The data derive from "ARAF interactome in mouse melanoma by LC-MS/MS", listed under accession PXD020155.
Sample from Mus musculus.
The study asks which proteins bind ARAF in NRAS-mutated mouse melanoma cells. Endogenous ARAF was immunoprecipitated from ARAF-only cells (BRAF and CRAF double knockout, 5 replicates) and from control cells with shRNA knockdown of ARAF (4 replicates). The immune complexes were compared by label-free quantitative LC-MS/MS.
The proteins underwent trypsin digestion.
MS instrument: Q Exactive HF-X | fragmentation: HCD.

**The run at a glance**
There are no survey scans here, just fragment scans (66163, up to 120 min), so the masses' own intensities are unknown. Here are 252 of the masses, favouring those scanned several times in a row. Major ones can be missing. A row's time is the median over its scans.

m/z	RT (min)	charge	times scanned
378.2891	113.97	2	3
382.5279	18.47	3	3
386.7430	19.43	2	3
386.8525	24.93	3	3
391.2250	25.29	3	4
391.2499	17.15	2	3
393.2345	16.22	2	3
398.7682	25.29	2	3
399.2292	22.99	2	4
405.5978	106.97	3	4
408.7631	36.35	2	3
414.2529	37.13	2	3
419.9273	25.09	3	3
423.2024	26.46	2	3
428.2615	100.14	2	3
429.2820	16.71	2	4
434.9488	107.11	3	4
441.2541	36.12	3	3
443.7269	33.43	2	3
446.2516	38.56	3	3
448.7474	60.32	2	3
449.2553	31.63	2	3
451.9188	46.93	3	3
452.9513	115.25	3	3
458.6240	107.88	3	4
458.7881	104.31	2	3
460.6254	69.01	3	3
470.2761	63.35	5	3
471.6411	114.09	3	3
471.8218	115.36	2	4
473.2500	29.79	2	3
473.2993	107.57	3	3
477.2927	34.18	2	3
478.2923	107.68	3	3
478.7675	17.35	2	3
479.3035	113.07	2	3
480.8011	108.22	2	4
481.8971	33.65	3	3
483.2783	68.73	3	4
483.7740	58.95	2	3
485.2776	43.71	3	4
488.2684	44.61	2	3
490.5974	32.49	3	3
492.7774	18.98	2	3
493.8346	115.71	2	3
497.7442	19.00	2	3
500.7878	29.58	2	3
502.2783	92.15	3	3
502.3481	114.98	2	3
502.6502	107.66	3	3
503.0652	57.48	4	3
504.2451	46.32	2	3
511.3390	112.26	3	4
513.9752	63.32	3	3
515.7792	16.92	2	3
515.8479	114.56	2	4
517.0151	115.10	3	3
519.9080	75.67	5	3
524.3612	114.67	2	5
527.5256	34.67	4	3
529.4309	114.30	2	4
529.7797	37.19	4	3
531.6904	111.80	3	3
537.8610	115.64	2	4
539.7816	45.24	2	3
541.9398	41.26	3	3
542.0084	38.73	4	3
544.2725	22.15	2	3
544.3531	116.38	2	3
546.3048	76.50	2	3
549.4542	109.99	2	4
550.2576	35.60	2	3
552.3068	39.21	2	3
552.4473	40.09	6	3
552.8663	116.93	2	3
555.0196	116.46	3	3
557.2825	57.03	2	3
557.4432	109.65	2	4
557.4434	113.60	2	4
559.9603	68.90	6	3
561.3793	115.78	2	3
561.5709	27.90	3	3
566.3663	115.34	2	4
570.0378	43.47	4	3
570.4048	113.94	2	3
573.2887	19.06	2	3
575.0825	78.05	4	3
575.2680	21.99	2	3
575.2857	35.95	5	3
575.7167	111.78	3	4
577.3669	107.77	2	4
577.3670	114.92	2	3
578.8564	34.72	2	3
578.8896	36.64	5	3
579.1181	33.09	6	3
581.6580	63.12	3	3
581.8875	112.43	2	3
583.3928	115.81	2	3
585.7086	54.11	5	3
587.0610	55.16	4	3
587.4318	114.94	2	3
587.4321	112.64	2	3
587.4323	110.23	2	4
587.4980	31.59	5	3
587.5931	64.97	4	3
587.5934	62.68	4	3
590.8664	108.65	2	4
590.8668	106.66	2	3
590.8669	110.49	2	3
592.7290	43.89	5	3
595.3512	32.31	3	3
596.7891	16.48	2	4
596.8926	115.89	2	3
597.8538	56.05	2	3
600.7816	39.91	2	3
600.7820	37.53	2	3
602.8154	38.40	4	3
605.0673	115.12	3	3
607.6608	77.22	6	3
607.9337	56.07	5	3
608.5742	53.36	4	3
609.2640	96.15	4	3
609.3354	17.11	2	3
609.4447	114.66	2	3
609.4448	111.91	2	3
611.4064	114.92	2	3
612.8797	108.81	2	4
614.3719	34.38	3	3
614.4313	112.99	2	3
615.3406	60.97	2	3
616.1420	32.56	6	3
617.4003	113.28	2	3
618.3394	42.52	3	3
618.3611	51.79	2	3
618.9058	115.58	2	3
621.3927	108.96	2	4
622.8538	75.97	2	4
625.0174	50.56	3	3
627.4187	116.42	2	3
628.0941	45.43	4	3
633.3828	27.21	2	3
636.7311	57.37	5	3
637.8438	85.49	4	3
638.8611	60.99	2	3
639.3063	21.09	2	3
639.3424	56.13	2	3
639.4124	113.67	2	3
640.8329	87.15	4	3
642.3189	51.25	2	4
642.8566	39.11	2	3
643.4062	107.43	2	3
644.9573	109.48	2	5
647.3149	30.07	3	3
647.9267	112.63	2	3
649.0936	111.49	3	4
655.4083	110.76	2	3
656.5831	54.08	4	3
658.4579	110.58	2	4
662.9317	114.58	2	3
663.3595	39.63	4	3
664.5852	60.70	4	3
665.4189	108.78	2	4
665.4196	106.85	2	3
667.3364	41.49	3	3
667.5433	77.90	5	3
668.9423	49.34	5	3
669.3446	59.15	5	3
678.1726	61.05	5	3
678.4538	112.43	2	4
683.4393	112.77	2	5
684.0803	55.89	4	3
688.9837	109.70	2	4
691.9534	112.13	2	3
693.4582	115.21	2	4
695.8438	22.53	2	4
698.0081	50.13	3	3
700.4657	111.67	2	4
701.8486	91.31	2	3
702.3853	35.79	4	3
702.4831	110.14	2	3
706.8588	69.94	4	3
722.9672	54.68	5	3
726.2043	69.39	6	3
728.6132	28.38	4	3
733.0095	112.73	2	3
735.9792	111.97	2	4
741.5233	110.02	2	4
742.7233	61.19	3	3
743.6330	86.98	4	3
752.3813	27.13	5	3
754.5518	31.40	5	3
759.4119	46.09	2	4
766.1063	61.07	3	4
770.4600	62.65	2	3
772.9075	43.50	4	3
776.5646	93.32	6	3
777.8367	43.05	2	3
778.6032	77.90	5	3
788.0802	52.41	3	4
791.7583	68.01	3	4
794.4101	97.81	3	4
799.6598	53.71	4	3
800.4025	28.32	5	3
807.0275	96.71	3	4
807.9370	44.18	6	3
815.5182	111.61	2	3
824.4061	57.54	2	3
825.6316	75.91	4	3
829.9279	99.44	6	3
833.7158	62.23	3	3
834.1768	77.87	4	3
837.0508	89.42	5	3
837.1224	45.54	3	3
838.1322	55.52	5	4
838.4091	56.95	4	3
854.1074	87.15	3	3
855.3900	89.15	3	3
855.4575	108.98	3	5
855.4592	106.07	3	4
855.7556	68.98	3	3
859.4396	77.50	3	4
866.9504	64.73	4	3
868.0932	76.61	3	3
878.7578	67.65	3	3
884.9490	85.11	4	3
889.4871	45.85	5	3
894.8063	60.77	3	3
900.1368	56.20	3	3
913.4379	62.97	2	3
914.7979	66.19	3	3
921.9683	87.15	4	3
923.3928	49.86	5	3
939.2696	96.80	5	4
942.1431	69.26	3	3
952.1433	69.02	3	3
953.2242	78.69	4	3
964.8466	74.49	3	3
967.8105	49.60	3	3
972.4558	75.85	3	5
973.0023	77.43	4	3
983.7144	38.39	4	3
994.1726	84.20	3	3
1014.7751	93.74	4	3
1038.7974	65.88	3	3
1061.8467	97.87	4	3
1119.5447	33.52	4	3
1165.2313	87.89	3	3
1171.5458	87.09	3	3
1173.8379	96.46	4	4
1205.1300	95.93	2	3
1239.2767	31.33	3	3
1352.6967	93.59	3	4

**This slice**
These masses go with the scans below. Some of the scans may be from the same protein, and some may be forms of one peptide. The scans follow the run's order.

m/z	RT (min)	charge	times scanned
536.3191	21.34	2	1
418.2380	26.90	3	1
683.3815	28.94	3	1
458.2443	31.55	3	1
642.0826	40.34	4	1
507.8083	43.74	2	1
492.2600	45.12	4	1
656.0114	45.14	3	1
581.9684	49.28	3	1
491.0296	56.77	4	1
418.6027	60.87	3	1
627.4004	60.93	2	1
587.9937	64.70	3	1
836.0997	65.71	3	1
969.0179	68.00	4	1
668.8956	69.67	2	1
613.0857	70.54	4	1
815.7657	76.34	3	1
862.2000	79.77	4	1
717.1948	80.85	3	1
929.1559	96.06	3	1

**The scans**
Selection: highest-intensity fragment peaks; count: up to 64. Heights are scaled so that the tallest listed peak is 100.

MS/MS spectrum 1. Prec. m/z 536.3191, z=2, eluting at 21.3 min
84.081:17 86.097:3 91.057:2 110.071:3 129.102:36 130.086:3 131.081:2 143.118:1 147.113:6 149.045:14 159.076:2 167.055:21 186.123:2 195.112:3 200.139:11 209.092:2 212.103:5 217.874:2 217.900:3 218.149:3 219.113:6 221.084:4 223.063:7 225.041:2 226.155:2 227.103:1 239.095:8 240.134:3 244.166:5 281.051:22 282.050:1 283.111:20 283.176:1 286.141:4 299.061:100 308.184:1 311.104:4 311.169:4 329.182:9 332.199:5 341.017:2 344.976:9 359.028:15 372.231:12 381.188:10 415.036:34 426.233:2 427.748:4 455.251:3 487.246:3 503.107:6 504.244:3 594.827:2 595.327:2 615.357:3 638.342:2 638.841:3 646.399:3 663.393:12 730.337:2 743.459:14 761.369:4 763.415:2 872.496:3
Ion assignments: 84.081 -> immonium K-NH3, 129.102 -> y1-H2O+, 130.086 -> y1-NH3+, 147.113 -> y1+, 200.139 -> b2+, 311.169 -> b3-H2O+, 329.182 -> b3+, 372.231 -> y6++, 426.233 -> b4+, 427.748 -> y7-H2O++, 646.399 -> y5+, 743.459 -> y6+, 872.496 -> y7+
Likeliest peptide: AKEPPFVRK [strong]
Protein: Zinc finger CCCH domain-containing protein 4 (Zc3h4, Q6ZPZ3)

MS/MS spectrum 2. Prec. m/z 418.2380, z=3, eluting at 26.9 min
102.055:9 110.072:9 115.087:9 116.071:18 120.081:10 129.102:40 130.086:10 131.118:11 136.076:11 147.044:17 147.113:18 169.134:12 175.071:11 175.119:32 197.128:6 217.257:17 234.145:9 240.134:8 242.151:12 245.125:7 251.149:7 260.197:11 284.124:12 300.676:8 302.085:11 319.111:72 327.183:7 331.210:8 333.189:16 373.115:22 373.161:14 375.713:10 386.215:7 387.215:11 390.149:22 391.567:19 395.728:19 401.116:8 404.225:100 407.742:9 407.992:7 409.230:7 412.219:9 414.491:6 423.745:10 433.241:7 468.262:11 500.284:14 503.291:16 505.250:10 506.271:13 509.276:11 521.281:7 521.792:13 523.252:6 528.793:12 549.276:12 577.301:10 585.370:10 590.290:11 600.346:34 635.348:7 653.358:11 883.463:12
Ion assignments: 175.119 -> y1+, 242.151 -> b2+, 245.125 -> y2-NH3+, 284.124 -> int. PAD, 300.676 -> y6++, 327.183 -> b6++, 333.189 -> y3+, 375.713 -> b7++, 386.215 -> y4-H2O+, 404.225 -> y4+, 412.219 -> int. KPAD, 503.291 -> y5+, 600.346 -> y6+, 635.348 -> b6-H2O+, 653.358 -> b6+, 883.463 -> y9+
Likeliest peptide: LQKPADPVAASR [very strong]
Protein: Zinc finger CCCH domain-containing protein 4 (Zc3h4, Q6ZPZ3)

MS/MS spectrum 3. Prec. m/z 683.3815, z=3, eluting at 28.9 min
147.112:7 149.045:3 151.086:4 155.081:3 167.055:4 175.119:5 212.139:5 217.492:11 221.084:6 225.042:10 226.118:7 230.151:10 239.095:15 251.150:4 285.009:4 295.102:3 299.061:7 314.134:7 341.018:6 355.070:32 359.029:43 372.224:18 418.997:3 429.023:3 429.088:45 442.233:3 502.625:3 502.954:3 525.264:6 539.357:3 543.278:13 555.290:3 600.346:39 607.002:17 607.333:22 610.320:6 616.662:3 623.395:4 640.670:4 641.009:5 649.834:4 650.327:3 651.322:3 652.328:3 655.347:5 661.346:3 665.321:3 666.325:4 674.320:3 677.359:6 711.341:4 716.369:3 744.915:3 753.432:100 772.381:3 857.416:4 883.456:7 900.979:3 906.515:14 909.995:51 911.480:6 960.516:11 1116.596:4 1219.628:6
Against scan 2, this peptide measures about 795.43 Da heavier. Shared peaks include scan 2's y1+, y6+ and y9+.
Ion assignments: 175.119 -> y1+, 212.139 -> b2-H2O+, 230.151 -> b2+, 314.134 -> int. PTD, 442.233 -> y9++, 525.264 -> b5-H2O+, 543.278 -> b5+, 600.346 -> y6+, 607.002 -> y17+++, 607.333 -> y17+++ iso1, 623.395 -> int. PRLQK, 744.915 -> y14-NH3++, 753.432 -> y14++, 883.456 -> y9+, 909.995 -> y17++, 960.516 -> y18++
Likeliest peptide: KTPTDPRLQKPADPVAASR [strong]
Protein: Zinc finger CCCH domain-containing protein 4 (Zc3h4, Q6ZPZ3)

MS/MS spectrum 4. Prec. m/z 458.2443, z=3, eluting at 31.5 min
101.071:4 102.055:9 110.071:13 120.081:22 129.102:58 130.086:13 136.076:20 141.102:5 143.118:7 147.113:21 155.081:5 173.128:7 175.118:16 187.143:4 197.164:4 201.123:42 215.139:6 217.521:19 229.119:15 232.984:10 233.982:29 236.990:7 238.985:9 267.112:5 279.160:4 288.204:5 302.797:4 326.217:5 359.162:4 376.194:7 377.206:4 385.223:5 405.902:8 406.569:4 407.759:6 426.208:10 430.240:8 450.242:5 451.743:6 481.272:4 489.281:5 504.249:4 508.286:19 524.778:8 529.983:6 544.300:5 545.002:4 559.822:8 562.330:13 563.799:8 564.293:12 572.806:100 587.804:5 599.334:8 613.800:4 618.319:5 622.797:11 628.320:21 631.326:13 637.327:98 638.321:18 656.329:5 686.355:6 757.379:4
Ion assignments: 101.071 -> immonium Q, 102.055 -> immonium E, 175.118 -> y1+, 201.123 -> a2+, 229.119 -> b2+, 359.162 -> y3-NH3+, 376.194 -> y3+, 451.743 -> y7++, 489.281 -> y4+, 508.286 -> y8++, 563.799 -> y9-H2O++, 564.293 -> y9-NH3++, 572.806 -> y9++, 618.319 -> y5+, 628.320 -> y10-H2O++, 637.327 -> y10++
Likeliest peptide: VEELQREISNR [very strong]
Protein: Phosphatidylinositol-3,5-bisphosphate 3-phosphatase MTMR2 (Mtmr2, Q9Z2D1)

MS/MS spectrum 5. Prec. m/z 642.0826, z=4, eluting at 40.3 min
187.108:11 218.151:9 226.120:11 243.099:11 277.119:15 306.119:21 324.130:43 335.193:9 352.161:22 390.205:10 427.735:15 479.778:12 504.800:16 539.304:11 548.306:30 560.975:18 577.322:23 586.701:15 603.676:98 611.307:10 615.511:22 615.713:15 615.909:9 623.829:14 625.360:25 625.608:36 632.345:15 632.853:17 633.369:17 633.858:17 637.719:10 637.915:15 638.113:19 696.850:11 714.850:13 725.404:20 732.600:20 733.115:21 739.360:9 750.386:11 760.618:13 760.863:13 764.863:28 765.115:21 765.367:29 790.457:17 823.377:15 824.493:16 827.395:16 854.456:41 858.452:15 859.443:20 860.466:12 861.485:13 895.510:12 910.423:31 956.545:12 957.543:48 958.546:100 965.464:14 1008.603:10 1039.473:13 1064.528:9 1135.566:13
Ion assignments: 187.108 -> a2+, 277.119 -> y2-NH3+, 352.161 -> b3+, 427.735 -> y7++, 790.457 -> y7-CH4SO+, 827.395 -> b7-H2O+, 854.456 -> y7+
Likeliest peptide: DVHMPKHPELADKNVPNLHVM(+15.99)K [weak]
Protein: Small ribosomal subunit protein eS10 (Rps10, P63325), if the peptide is right

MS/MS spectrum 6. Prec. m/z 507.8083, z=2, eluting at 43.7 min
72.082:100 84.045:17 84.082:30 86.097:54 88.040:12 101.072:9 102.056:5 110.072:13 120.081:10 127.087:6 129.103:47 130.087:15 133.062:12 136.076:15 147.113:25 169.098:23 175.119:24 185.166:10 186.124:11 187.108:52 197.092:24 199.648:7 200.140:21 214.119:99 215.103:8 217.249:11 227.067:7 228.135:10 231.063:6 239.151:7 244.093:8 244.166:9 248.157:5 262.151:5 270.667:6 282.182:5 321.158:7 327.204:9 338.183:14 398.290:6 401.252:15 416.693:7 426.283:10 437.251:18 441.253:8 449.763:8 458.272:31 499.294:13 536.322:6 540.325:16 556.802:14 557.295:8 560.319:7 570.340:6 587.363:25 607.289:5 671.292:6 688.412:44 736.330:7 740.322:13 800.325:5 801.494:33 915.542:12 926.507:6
Ion assignments: 72.082 -> immonium V, 84.082 -> immonium K-NH3, 86.097 -> immonium L/I, 129.103 -> y1-H2O+, 130.087 -> y1-NH3+, 147.113 -> y1+, 186.124 -> a2+, 197.092 -> b2-NH3+, 200.140 -> int. NL-CO, 214.119 -> b2+, 228.135 -> int. NL, 327.204 -> b3+, 401.252 -> y7++, 449.763 -> y8-NH3++, 458.272 -> y8++, 499.294 -> prec-NH3++, 570.340 -> y5-NH3+, 587.363 -> y5+, 688.412 -> y6+, 801.494 -> y7+, 915.542 -> y8+
Likeliest peptide: VNLTGRLNK [very strong]
Protein: Small ribosomal subunit protein uS8 (Rps15a, P62245)

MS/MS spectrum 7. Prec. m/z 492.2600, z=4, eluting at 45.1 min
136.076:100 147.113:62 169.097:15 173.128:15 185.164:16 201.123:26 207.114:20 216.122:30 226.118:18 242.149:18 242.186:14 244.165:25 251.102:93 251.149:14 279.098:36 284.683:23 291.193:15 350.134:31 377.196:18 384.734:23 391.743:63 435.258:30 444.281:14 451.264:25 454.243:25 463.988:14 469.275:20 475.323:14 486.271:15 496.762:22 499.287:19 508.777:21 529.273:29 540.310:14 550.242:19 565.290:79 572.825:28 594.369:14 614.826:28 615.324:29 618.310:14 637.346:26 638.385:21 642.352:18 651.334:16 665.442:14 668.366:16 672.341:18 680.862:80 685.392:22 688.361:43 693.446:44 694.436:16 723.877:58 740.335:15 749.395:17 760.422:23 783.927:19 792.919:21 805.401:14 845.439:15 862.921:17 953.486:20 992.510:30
Ion assignments: 136.076 -> immonium Y, 147.113 -> y1+, 242.149 -> int. AAV, 242.186 -> b2+, 350.134 -> int. DYA, 377.196 -> y10+++, 463.988 -> y16++++, 496.762 -> y9++, 565.290 -> y10++, 614.826 -> y11++, 615.324 -> y11++ iso1, 618.310 -> y16+++, 688.361 -> y12++, 723.877 -> y13++, 805.401 -> y14++, 845.439 -> y8+, 862.921 -> y15++, 992.510 -> y9+
Likeliest peptide: LKDYAFVHFEDRGAAVK [very strong]
Protein: Heterogeneous nuclear ribonucleoprotein Q (Hnrnpr, Q8VHM5)

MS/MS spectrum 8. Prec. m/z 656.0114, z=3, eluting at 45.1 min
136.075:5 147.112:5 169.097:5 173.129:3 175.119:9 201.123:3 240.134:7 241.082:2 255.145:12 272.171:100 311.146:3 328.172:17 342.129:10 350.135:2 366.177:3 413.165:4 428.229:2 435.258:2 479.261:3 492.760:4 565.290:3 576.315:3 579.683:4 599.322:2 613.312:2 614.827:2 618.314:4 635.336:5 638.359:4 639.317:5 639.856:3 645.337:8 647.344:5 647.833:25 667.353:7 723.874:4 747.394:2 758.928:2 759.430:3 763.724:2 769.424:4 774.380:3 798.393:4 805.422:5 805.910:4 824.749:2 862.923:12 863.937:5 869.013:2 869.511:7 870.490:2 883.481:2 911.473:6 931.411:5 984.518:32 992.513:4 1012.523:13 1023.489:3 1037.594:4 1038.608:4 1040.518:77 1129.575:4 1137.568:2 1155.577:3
The same neutral mass as scan 7, at another charge and at about the same time. Shared peaks include that scan's y1+, y9+, y10++, y11++, y13++, y15++ and y16+++.
Ion assignments: 136.075 -> immonium Y, 147.112 -> y1+, 565.290 -> y10++, 614.827 -> y11++, 618.314 -> y16+++, 723.874 -> y13++, 862.923 -> y15++, 992.513 -> y9+, 1129.575 -> y10+
Likeliest peptide: LKDYAFVHFEDRGAAVK [strong]
Protein: Heterogeneous nuclear ribonucleoprotein Q (Hnrnpr, Q8VHM5)

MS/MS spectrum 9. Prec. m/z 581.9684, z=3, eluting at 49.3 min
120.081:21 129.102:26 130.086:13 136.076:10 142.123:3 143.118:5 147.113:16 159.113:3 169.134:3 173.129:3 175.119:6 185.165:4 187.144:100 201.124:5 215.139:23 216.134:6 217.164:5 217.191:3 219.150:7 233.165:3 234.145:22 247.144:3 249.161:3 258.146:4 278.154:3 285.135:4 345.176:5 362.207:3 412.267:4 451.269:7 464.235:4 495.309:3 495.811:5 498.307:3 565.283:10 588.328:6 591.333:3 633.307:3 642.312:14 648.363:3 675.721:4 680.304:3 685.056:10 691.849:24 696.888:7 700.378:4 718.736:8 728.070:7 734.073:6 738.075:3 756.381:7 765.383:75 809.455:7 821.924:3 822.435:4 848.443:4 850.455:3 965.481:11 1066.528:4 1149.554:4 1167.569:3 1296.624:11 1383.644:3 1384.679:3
Ion assignments: 120.081 -> immonium F, 129.102 -> y1-H2O+, 130.086 -> y1-NH3+, 136.076 -> immonium Y, 147.113 -> y1+, 187.144 -> a2+, 215.139 -> b2+, 216.134 -> y2-H2O+, 219.150 -> int. FV-CO, 234.145 -> y2+, 247.144 -> int. FV, 345.176 -> y3-H2O+, 362.207 -> b3+, 451.269 -> b8++, 464.235 -> y4+, 565.283 -> y5+, 633.307 -> y11-H2O++, 642.312 -> y11++, 680.304 -> y6+, 691.849 -> y12++, 756.381 -> y13-H2O++, 765.383 -> y13++, 821.924 -> y14++
Likeliest peptide: TLFVARVNYDTTESK [very strong]
Protein: U1 small nuclear ribonucleoprotein 70 kDa (Snrnp70, Q62376)

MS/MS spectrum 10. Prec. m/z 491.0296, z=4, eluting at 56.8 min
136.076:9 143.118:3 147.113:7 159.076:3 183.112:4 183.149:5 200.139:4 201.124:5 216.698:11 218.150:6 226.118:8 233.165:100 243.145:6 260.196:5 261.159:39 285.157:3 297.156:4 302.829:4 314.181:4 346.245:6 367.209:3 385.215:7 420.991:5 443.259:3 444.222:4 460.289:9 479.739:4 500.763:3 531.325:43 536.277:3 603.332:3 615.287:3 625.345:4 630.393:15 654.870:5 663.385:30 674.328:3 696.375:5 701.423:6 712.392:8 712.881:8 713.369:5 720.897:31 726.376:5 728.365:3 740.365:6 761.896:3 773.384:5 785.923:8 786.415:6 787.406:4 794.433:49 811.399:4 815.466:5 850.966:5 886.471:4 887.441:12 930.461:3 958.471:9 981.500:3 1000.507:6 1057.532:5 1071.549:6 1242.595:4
Ion assignments: 147.113 -> y1+, 200.139 -> y2-H2O+, 201.124 -> y2-NH3+, 218.150 -> y2+, 233.165 -> a2+, 243.145 -> int. NK, 261.159 -> b2+, 285.157 -> int. VNA, 314.181 -> int. ANK, 346.245 -> y3+, 443.259 -> y4-NH3+, 460.289 -> y4+, 531.325 -> y5+, 630.393 -> y6+, 654.870 -> y13-NH3++, 663.385 -> y13++, 701.423 -> y7+, 712.392 -> y14-NH3++, 720.897 -> y14++, 785.923 -> y15-NH3++, 794.433 -> y15++, 815.466 -> y8+
Likeliest peptide: IFIFDARPSVNAVANKAK [very strong]
Protein: Phosphatidylinositol-3,5-bisphosphate 3-phosphatase MTMR2 (Mtmr2, Q9Z2D1)

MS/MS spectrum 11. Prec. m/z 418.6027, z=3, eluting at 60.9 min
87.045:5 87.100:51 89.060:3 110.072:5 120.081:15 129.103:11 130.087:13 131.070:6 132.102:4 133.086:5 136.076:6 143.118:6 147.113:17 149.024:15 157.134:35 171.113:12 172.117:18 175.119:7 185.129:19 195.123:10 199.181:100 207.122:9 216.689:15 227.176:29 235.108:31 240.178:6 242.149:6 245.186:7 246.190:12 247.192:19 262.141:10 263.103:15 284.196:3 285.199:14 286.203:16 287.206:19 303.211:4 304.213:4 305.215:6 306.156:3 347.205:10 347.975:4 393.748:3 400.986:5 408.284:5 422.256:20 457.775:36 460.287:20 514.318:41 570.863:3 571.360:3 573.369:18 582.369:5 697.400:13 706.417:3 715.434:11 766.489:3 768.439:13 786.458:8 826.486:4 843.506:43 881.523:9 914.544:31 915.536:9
Ion assignments: 129.103 -> y1-H2O+, 130.087 -> y1-NH3+, 147.113 -> y1+, 199.181 -> a2+, 227.176 -> b2+, 242.149 -> int. LAG, 262.141 -> y2+, 393.748 -> y7++, 422.256 -> y8++, 457.775 -> y9++, 514.318 -> y10++, 570.863 -> y11++, 571.360 -> y11++ iso1, 826.486 -> y8-NH3+, 843.506 -> y8+, 914.544 -> y9+
Likeliest peptide: LILAGALRIADK [very strong]
Protein: Phosphatidylinositol-3,5-bisphosphate 3-phosphatase MTMR2 (Mtmr2, Q9Z2D1)

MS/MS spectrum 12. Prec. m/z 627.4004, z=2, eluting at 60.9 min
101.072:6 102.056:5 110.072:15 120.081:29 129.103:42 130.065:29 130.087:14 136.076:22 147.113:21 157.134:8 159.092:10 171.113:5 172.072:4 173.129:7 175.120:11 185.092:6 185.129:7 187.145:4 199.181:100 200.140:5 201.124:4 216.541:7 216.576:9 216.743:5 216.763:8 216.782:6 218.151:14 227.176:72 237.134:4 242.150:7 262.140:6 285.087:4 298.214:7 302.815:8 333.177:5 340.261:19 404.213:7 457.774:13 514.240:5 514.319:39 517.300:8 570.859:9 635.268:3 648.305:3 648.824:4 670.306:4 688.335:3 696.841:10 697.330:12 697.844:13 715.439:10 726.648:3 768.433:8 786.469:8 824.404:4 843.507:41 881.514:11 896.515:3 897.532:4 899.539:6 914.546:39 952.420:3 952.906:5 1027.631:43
Same neutral mass as scan 11, in a different charge state and at about the same time. Shared peaks include scan 11's b2+, y1+, y2+, y8+, y9+, y9++, y10++ and y11++.
Ion assignments: 129.103 -> y1-H2O+, 130.087 -> y1-NH3+, 147.113 -> y1+, 157.134 -> int. LA-CO, 185.129 -> int. LA, 199.181 -> a2+, 227.176 -> b2+, 242.150 -> int. LAG, 262.140 -> y2+, 298.214 -> int. ILA, 333.177 -> y3+, 340.261 -> b3+, 457.774 -> y9++, 514.319 -> y10++, 570.859 -> y11++, 715.439 -> y6+, 843.507 -> y8+, 914.546 -> y9+, 1027.631 -> y10+
Likeliest peptide: LILAGALRIADK [very strong]
Protein: Phosphatidylinositol-3,5-bisphosphate 3-phosphatase MTMR2 (Mtmr2, Q9Z2D1)

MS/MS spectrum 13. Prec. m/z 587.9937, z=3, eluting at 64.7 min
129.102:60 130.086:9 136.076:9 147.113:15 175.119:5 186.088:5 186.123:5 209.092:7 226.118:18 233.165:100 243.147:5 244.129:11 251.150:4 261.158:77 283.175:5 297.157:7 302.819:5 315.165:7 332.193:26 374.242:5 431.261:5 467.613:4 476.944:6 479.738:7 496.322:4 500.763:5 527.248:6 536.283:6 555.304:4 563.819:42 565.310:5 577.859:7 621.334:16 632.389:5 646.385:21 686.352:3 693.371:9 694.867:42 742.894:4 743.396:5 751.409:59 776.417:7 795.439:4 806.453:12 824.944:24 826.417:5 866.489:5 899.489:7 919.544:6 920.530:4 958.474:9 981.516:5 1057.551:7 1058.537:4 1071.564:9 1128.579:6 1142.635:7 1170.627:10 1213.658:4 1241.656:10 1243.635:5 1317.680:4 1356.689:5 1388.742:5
Compared with scan 10, the neutral mass is about 199.13 Da lighter. The peaks in common include that scan's b2+ and y1+. Moved by the same mass, divided by the ion's charge: scan 10's y5+ to 332.193 (y3+ here), y6+ to 431.261 (y4+ here), y13++ to 563.819 (y11++ here), y14++ to 621.334 (y12++ here), y15++ to 694.867 (y13++ here).
Ion assignments: 129.102 -> y1-H2O+, 130.086 -> y1-NH3+, 147.113 -> y1+, 186.088 -> int. NA, 233.165 -> a2+, 243.147 -> b2-H2O+, 244.129 -> y2-NH3+, 261.158 -> b2+, 315.165 -> y3-NH3+, 332.193 -> y3+, 374.242 -> b3+, 431.261 -> y4+, 555.304 -> y11-NH3++, 563.819 -> y11++, 565.310 -> b10-NH3++, 621.334 -> y12++, 686.352 -> y13-NH3++, 694.867 -> y13++, 742.894 -> b14-NH3++, 743.396 -> b14-NH3++ iso1, 751.409 -> b14++, 824.944 -> y15++, 899.489 -> y9+, 1241.656 -> y12+, 1243.635 -> b11-NH3+, 1388.742 -> y13+
Likeliest peptide: IFIFDARPSVNAVANK [very strong]
Protein: Phosphatidylinositol-3,5-bisphosphate 3-phosphatase MTMR2 (Mtmr2, Q9Z2D1)

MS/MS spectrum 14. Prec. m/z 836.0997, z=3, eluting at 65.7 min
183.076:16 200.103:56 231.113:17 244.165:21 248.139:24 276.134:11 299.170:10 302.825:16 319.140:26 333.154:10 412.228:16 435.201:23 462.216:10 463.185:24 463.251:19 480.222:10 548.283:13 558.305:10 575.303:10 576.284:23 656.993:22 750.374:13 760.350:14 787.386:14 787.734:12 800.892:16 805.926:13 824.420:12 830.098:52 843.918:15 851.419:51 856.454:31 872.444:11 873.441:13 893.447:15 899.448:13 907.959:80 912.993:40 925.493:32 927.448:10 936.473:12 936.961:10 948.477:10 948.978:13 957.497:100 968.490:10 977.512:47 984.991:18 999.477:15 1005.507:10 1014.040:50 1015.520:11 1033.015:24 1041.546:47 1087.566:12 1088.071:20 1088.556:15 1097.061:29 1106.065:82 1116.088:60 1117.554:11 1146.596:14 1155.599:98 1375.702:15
Ion assignments: 248.139 -> a2+, 276.134 -> b2+, 333.154 -> b3+, 462.216 -> b4-H2O+, 463.251 -> y7++, 480.222 -> b4+, 575.303 -> b5-H2O+, 576.284 -> b5-NH3+, 750.374 -> y13++, 800.892 -> y14++, 830.098 -> prec-H2O+++, 851.419 -> y15++, 899.448 -> y16-NH3++, 907.959 -> y16++, 925.493 -> y7+, 948.477 -> y17-H2O++, 948.978 -> y17-NH3++, 957.497 -> y17++, 1014.040 -> y18++, 1087.566 -> y19++, 1088.071 -> y19++ iso1, 1116.088 -> y20++
Likeliest peptide: QFGFIVLTTSAGIMDHEEARRK [strong]
Protein: Small ribosomal subunit protein uS8 (Rps15a, P62245)

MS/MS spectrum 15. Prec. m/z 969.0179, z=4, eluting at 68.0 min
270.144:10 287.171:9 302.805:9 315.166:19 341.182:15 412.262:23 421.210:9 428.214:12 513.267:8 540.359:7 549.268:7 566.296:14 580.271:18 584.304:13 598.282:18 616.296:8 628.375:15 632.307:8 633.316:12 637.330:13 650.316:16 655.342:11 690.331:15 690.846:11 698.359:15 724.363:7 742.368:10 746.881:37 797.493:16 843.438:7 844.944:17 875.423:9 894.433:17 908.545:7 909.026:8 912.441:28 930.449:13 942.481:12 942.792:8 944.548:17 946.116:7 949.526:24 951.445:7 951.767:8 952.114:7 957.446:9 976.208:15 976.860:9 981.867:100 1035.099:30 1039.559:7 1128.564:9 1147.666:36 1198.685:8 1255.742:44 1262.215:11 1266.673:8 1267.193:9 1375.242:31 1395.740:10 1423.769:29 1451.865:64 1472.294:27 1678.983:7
Ion assignments: 270.144 -> int. APT, 287.171 -> a4+, 315.166 -> b4+, 341.182 -> int. TAAP, 412.262 -> y4+, 421.210 -> int. PPPE, 428.214 -> int. PTAAS, 513.267 -> b6+, 540.359 -> y5+, 549.268 -> int. PPPEGA, 566.296 -> b7-H2O+, 584.304 -> b7+, 628.375 -> y12++, 637.330 -> b8-H2O+, 655.342 -> b8+, 724.363 -> b9-H2O+, 742.368 -> b9+, 797.493 -> y8+, 908.545 -> y17++, 912.441 -> b11-H2O+, 930.449 -> b11+, 944.548 -> y9+, 949.526 -> y28+++, 981.867 -> y29+++, 1035.099 -> y20++, 1147.666 -> y22++, 1255.742 -> y12+, 1262.215 -> y25++, 1375.242 -> y27++, 1423.769 -> y28++, 1451.865 -> y14+, 1472.294 -> y29++, 1678.983 -> y16+
Likeliest peptide: ATAAPTAASSTPPPEGATPQPGVHNLPVPTLFGTVKPAPK [strong]
Protein: Zinc finger CCCH domain-containing protein 4 (Zc3h4, Q6ZPZ3)

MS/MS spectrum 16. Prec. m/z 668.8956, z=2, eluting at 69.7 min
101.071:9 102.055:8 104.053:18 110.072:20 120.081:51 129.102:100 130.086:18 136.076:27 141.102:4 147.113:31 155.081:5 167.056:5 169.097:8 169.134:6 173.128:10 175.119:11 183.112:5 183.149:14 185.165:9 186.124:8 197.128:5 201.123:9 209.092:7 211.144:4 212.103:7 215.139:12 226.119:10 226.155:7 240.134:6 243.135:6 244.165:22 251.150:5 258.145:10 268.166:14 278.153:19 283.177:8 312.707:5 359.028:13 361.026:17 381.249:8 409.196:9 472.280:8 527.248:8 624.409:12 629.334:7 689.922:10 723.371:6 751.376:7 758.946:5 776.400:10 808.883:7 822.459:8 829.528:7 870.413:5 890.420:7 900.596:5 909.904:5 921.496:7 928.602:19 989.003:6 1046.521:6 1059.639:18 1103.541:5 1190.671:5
Ion assignments: 104.053 -> immonium M, 120.081 -> immonium F, 129.102 -> y1-H2O+, 130.086 -> y1-NH3+, 147.113 -> y1+, 185.165 -> a2+, 278.153 -> y2+, 409.196 -> y3+, 829.528 -> b7+, 928.602 -> b8+, 1059.639 -> b9+, 1190.671 -> b10+
Likeliest peptide: VIVRFLTVMMK [strong]
Protein: Small ribosomal subunit protein uS8 (Rps15a, P62245)

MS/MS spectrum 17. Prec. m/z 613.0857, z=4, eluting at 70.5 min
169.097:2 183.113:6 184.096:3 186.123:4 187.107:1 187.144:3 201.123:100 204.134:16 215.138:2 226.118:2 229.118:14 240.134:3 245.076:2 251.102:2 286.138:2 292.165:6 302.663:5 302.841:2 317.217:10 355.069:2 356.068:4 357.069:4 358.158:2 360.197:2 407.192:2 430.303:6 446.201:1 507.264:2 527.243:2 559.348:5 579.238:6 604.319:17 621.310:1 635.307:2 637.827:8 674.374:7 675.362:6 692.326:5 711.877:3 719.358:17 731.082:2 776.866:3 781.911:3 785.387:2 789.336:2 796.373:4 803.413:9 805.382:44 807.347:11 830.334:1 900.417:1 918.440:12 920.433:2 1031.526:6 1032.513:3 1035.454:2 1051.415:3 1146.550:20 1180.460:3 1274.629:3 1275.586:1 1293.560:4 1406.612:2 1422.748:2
Ion assignments: 215.138 -> a2+, 302.663 -> y5++, 360.197 -> y3+, 507.264 -> y4+, 604.319 -> y5+, 675.362 -> y6+, 711.877 -> b12++, 781.911 -> y15-H2O++, 1422.748 -> b12+
Likeliest peptide: LEFLHKTPVEEVPAAIAPFQGR [weak]
Protein: Splicing factor 3B subunit 3 (Sf3b3, Q921M3), if the peptide is right

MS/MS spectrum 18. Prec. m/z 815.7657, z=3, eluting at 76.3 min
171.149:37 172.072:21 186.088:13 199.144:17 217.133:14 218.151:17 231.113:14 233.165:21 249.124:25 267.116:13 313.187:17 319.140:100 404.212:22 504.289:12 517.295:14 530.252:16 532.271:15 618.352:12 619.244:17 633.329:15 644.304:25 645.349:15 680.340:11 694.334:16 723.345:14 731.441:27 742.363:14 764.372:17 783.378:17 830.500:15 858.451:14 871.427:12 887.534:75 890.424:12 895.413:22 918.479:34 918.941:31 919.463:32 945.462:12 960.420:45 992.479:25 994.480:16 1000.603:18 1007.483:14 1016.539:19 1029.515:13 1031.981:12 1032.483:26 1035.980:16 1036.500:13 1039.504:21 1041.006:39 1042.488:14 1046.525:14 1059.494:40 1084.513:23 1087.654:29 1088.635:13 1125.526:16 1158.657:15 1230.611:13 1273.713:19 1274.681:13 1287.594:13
Ion assignments: 530.252 -> b9++, 618.352 -> y5+, 619.244 -> b5+, 644.304 -> b11++, 723.345 -> b13++, 731.441 -> y6+, 830.500 -> y7+, 887.534 -> y8+, 960.420 -> b8+, 1000.603 -> y9+, 1059.494 -> b9+, 1087.654 -> y10+, 1273.713 -> y12+, 1287.594 -> b11+
Likeliest peptide: SMERDPPFVLDASLGVISRVEK [very strong]
Protein: Phosphatidylinositol-3,5-bisphosphate 3-phosphatase MTMR2 (Mtmr2, Q9Z2D1)

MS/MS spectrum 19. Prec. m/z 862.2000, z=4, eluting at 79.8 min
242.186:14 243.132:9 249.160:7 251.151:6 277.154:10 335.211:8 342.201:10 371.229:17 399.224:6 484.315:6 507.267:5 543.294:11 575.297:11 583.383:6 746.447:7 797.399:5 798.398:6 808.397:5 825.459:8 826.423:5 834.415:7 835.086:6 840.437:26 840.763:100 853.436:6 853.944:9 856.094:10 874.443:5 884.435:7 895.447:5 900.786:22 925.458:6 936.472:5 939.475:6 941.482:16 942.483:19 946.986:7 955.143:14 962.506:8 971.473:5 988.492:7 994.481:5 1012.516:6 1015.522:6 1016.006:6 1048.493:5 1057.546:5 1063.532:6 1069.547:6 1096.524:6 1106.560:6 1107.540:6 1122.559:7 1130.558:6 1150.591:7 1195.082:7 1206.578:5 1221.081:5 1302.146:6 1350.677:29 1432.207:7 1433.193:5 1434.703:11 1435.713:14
Ion assignments: 242.186 -> b2+, 342.201 -> int. EIV, 371.229 -> b3+, 484.315 -> b4+, 583.383 -> b5+, 746.447 -> b6+, 797.399 -> y13++, 825.459 -> y6+, 853.944 -> y14++, 874.443 -> b22+++, 900.786 -> y22+++, 936.472 -> b23+++, 946.986 -> y15++, 955.143 -> y23+++, 962.506 -> y7+, 1015.522 -> y16++, 1130.558 -> y18++, 1150.591 -> y9+, 1195.082 -> y19++, 1302.146 -> y21++, 1350.677 -> y22++, 1432.207 -> y23++
Likeliest peptide: LKEIVYPTIEETHWLSNLESTHWLEHIK [very strong]
Protein: Phosphatidylinositol-3,5-bisphosphate 3-phosphatase MTMR2 (Mtmr2, Q9Z2D1)

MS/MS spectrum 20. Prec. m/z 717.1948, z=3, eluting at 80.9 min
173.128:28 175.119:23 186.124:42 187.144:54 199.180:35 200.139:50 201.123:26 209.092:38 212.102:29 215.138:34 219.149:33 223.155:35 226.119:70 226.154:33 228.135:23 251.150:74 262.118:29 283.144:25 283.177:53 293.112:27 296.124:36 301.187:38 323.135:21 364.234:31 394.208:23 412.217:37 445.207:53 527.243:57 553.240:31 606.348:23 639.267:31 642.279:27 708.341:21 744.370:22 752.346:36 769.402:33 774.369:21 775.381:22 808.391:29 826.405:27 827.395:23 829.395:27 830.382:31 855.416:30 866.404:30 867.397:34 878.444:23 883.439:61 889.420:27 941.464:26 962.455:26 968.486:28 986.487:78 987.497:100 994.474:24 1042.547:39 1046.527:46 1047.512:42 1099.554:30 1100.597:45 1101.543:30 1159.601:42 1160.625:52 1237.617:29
Ion assignments: no assignments
Likeliest peptide: not identified

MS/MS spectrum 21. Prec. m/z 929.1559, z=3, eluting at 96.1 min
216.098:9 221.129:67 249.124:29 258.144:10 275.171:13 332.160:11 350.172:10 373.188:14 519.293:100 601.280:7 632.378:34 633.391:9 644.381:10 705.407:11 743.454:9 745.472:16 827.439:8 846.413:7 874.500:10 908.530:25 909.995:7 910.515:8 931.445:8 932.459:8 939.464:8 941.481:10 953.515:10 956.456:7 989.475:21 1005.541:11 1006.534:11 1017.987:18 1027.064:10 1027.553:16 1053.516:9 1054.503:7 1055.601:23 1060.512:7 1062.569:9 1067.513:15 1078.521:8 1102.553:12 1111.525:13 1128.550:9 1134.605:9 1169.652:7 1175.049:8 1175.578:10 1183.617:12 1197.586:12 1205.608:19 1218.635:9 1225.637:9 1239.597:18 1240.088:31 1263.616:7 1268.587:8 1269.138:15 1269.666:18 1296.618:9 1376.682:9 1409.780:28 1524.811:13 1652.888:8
Ion assignments: 221.129 -> a2+, 249.124 -> b2+, 258.144 -> y2-NH3+, 275.171 -> y2+, 332.160 -> b3-H2O+, 350.172 -> b3+, 373.188 -> int. PFQ, 519.293 -> y4+, 632.378 -> y5+, 705.407 -> y12++, 745.472 -> y6+, 874.500 -> y15-H2O++, 908.530 -> y7+, 939.464 -> b17++, 1005.541 -> y17++, 1055.601 -> y8+, 1218.635 -> y21++, 1376.682 -> b12+, 1409.780 -> y12+, 1524.811 -> y13+, 1652.888 -> y14+
Likeliest peptide: TFTANQIDEIKDPSGLFYILPFQK [very strong]
Protein: Actin-related protein 6 (Actr6, A0A0R4J009)

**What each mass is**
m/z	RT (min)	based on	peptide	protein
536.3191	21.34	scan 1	AKEPPFVRK	Zc3h4
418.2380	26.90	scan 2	LQKPADPVAASR	Zc3h4
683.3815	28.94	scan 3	KTPTDPRLQKPADPVAASR	Zc3h4
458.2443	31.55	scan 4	VEELQREISNR	Mtmr2
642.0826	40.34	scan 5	DVHMPKHPELADKNVPNLHVM(+15.99)K (uncertain)	Rps10, if the peptide is right
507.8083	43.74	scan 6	VNLTGRLNK	Rps15a
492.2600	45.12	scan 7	LKDYAFVHFEDRGAAVK	Hnrnpr
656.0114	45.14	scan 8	LKDYAFVHFEDRGAAVK	Hnrnpr
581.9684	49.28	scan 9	TLFVARVNYDTTESK	Snrnp70
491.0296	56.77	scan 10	IFIFDARPSVNAVANKAK	Mtmr2
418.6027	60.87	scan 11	LILAGALRIADK	Mtmr2
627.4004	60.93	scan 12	LILAGALRIADK	Mtmr2
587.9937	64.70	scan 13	IFIFDARPSVNAVANK	Mtmr2
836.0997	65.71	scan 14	QFGFIVLTTSAGIMDHEEARRK	Rps15a
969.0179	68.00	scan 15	ATAAPTAASSTPPPEGATPQPGVHNLPVPTLFGTVKPAPK	Zc3h4
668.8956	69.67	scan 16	VIVRFLTVMMK	Rps15a
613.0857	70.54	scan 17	LEFLHKTPVEEVPAAIAPFQGR (uncertain)	Sf3b3, if the peptide is right
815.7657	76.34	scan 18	SMERDPPFVLDASLGVISRVEK	Mtmr2
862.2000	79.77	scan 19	LKEIVYPTIEETHWLSNLESTHWLEHIK	Mtmr2
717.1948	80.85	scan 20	unknown	-
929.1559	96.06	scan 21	TFTANQIDEIKDPSGLFYILPFQK	Actr6

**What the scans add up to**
- Scans 1, 2, 3 and 15: 4 peptides of Zinc finger CCCH domain-containing protein 4 (Zc3h4, Q6ZPZ3). These scans cover residues 1076-1094, 1186-1194 and 1226-1265 of its 1304 residues.
- Scans 4, 10, 11, 12, 13, 18 and 19: 6 peptides of Phosphatidylinositol-3,5-bisphosphate 3-phosphatase MTMR2 (Mtmr2, Q9Z2D1). These scans cover residues 116-137, 316-333, 366-405 and 611-621 of its 643 residues.
- Scans 6, 14 and 16: 3 peptides of Small ribosomal subunit protein uS8 (Rps15a, P62245). These scans cover residues 33-43, 63-71 and 98-119 of its 130 residues.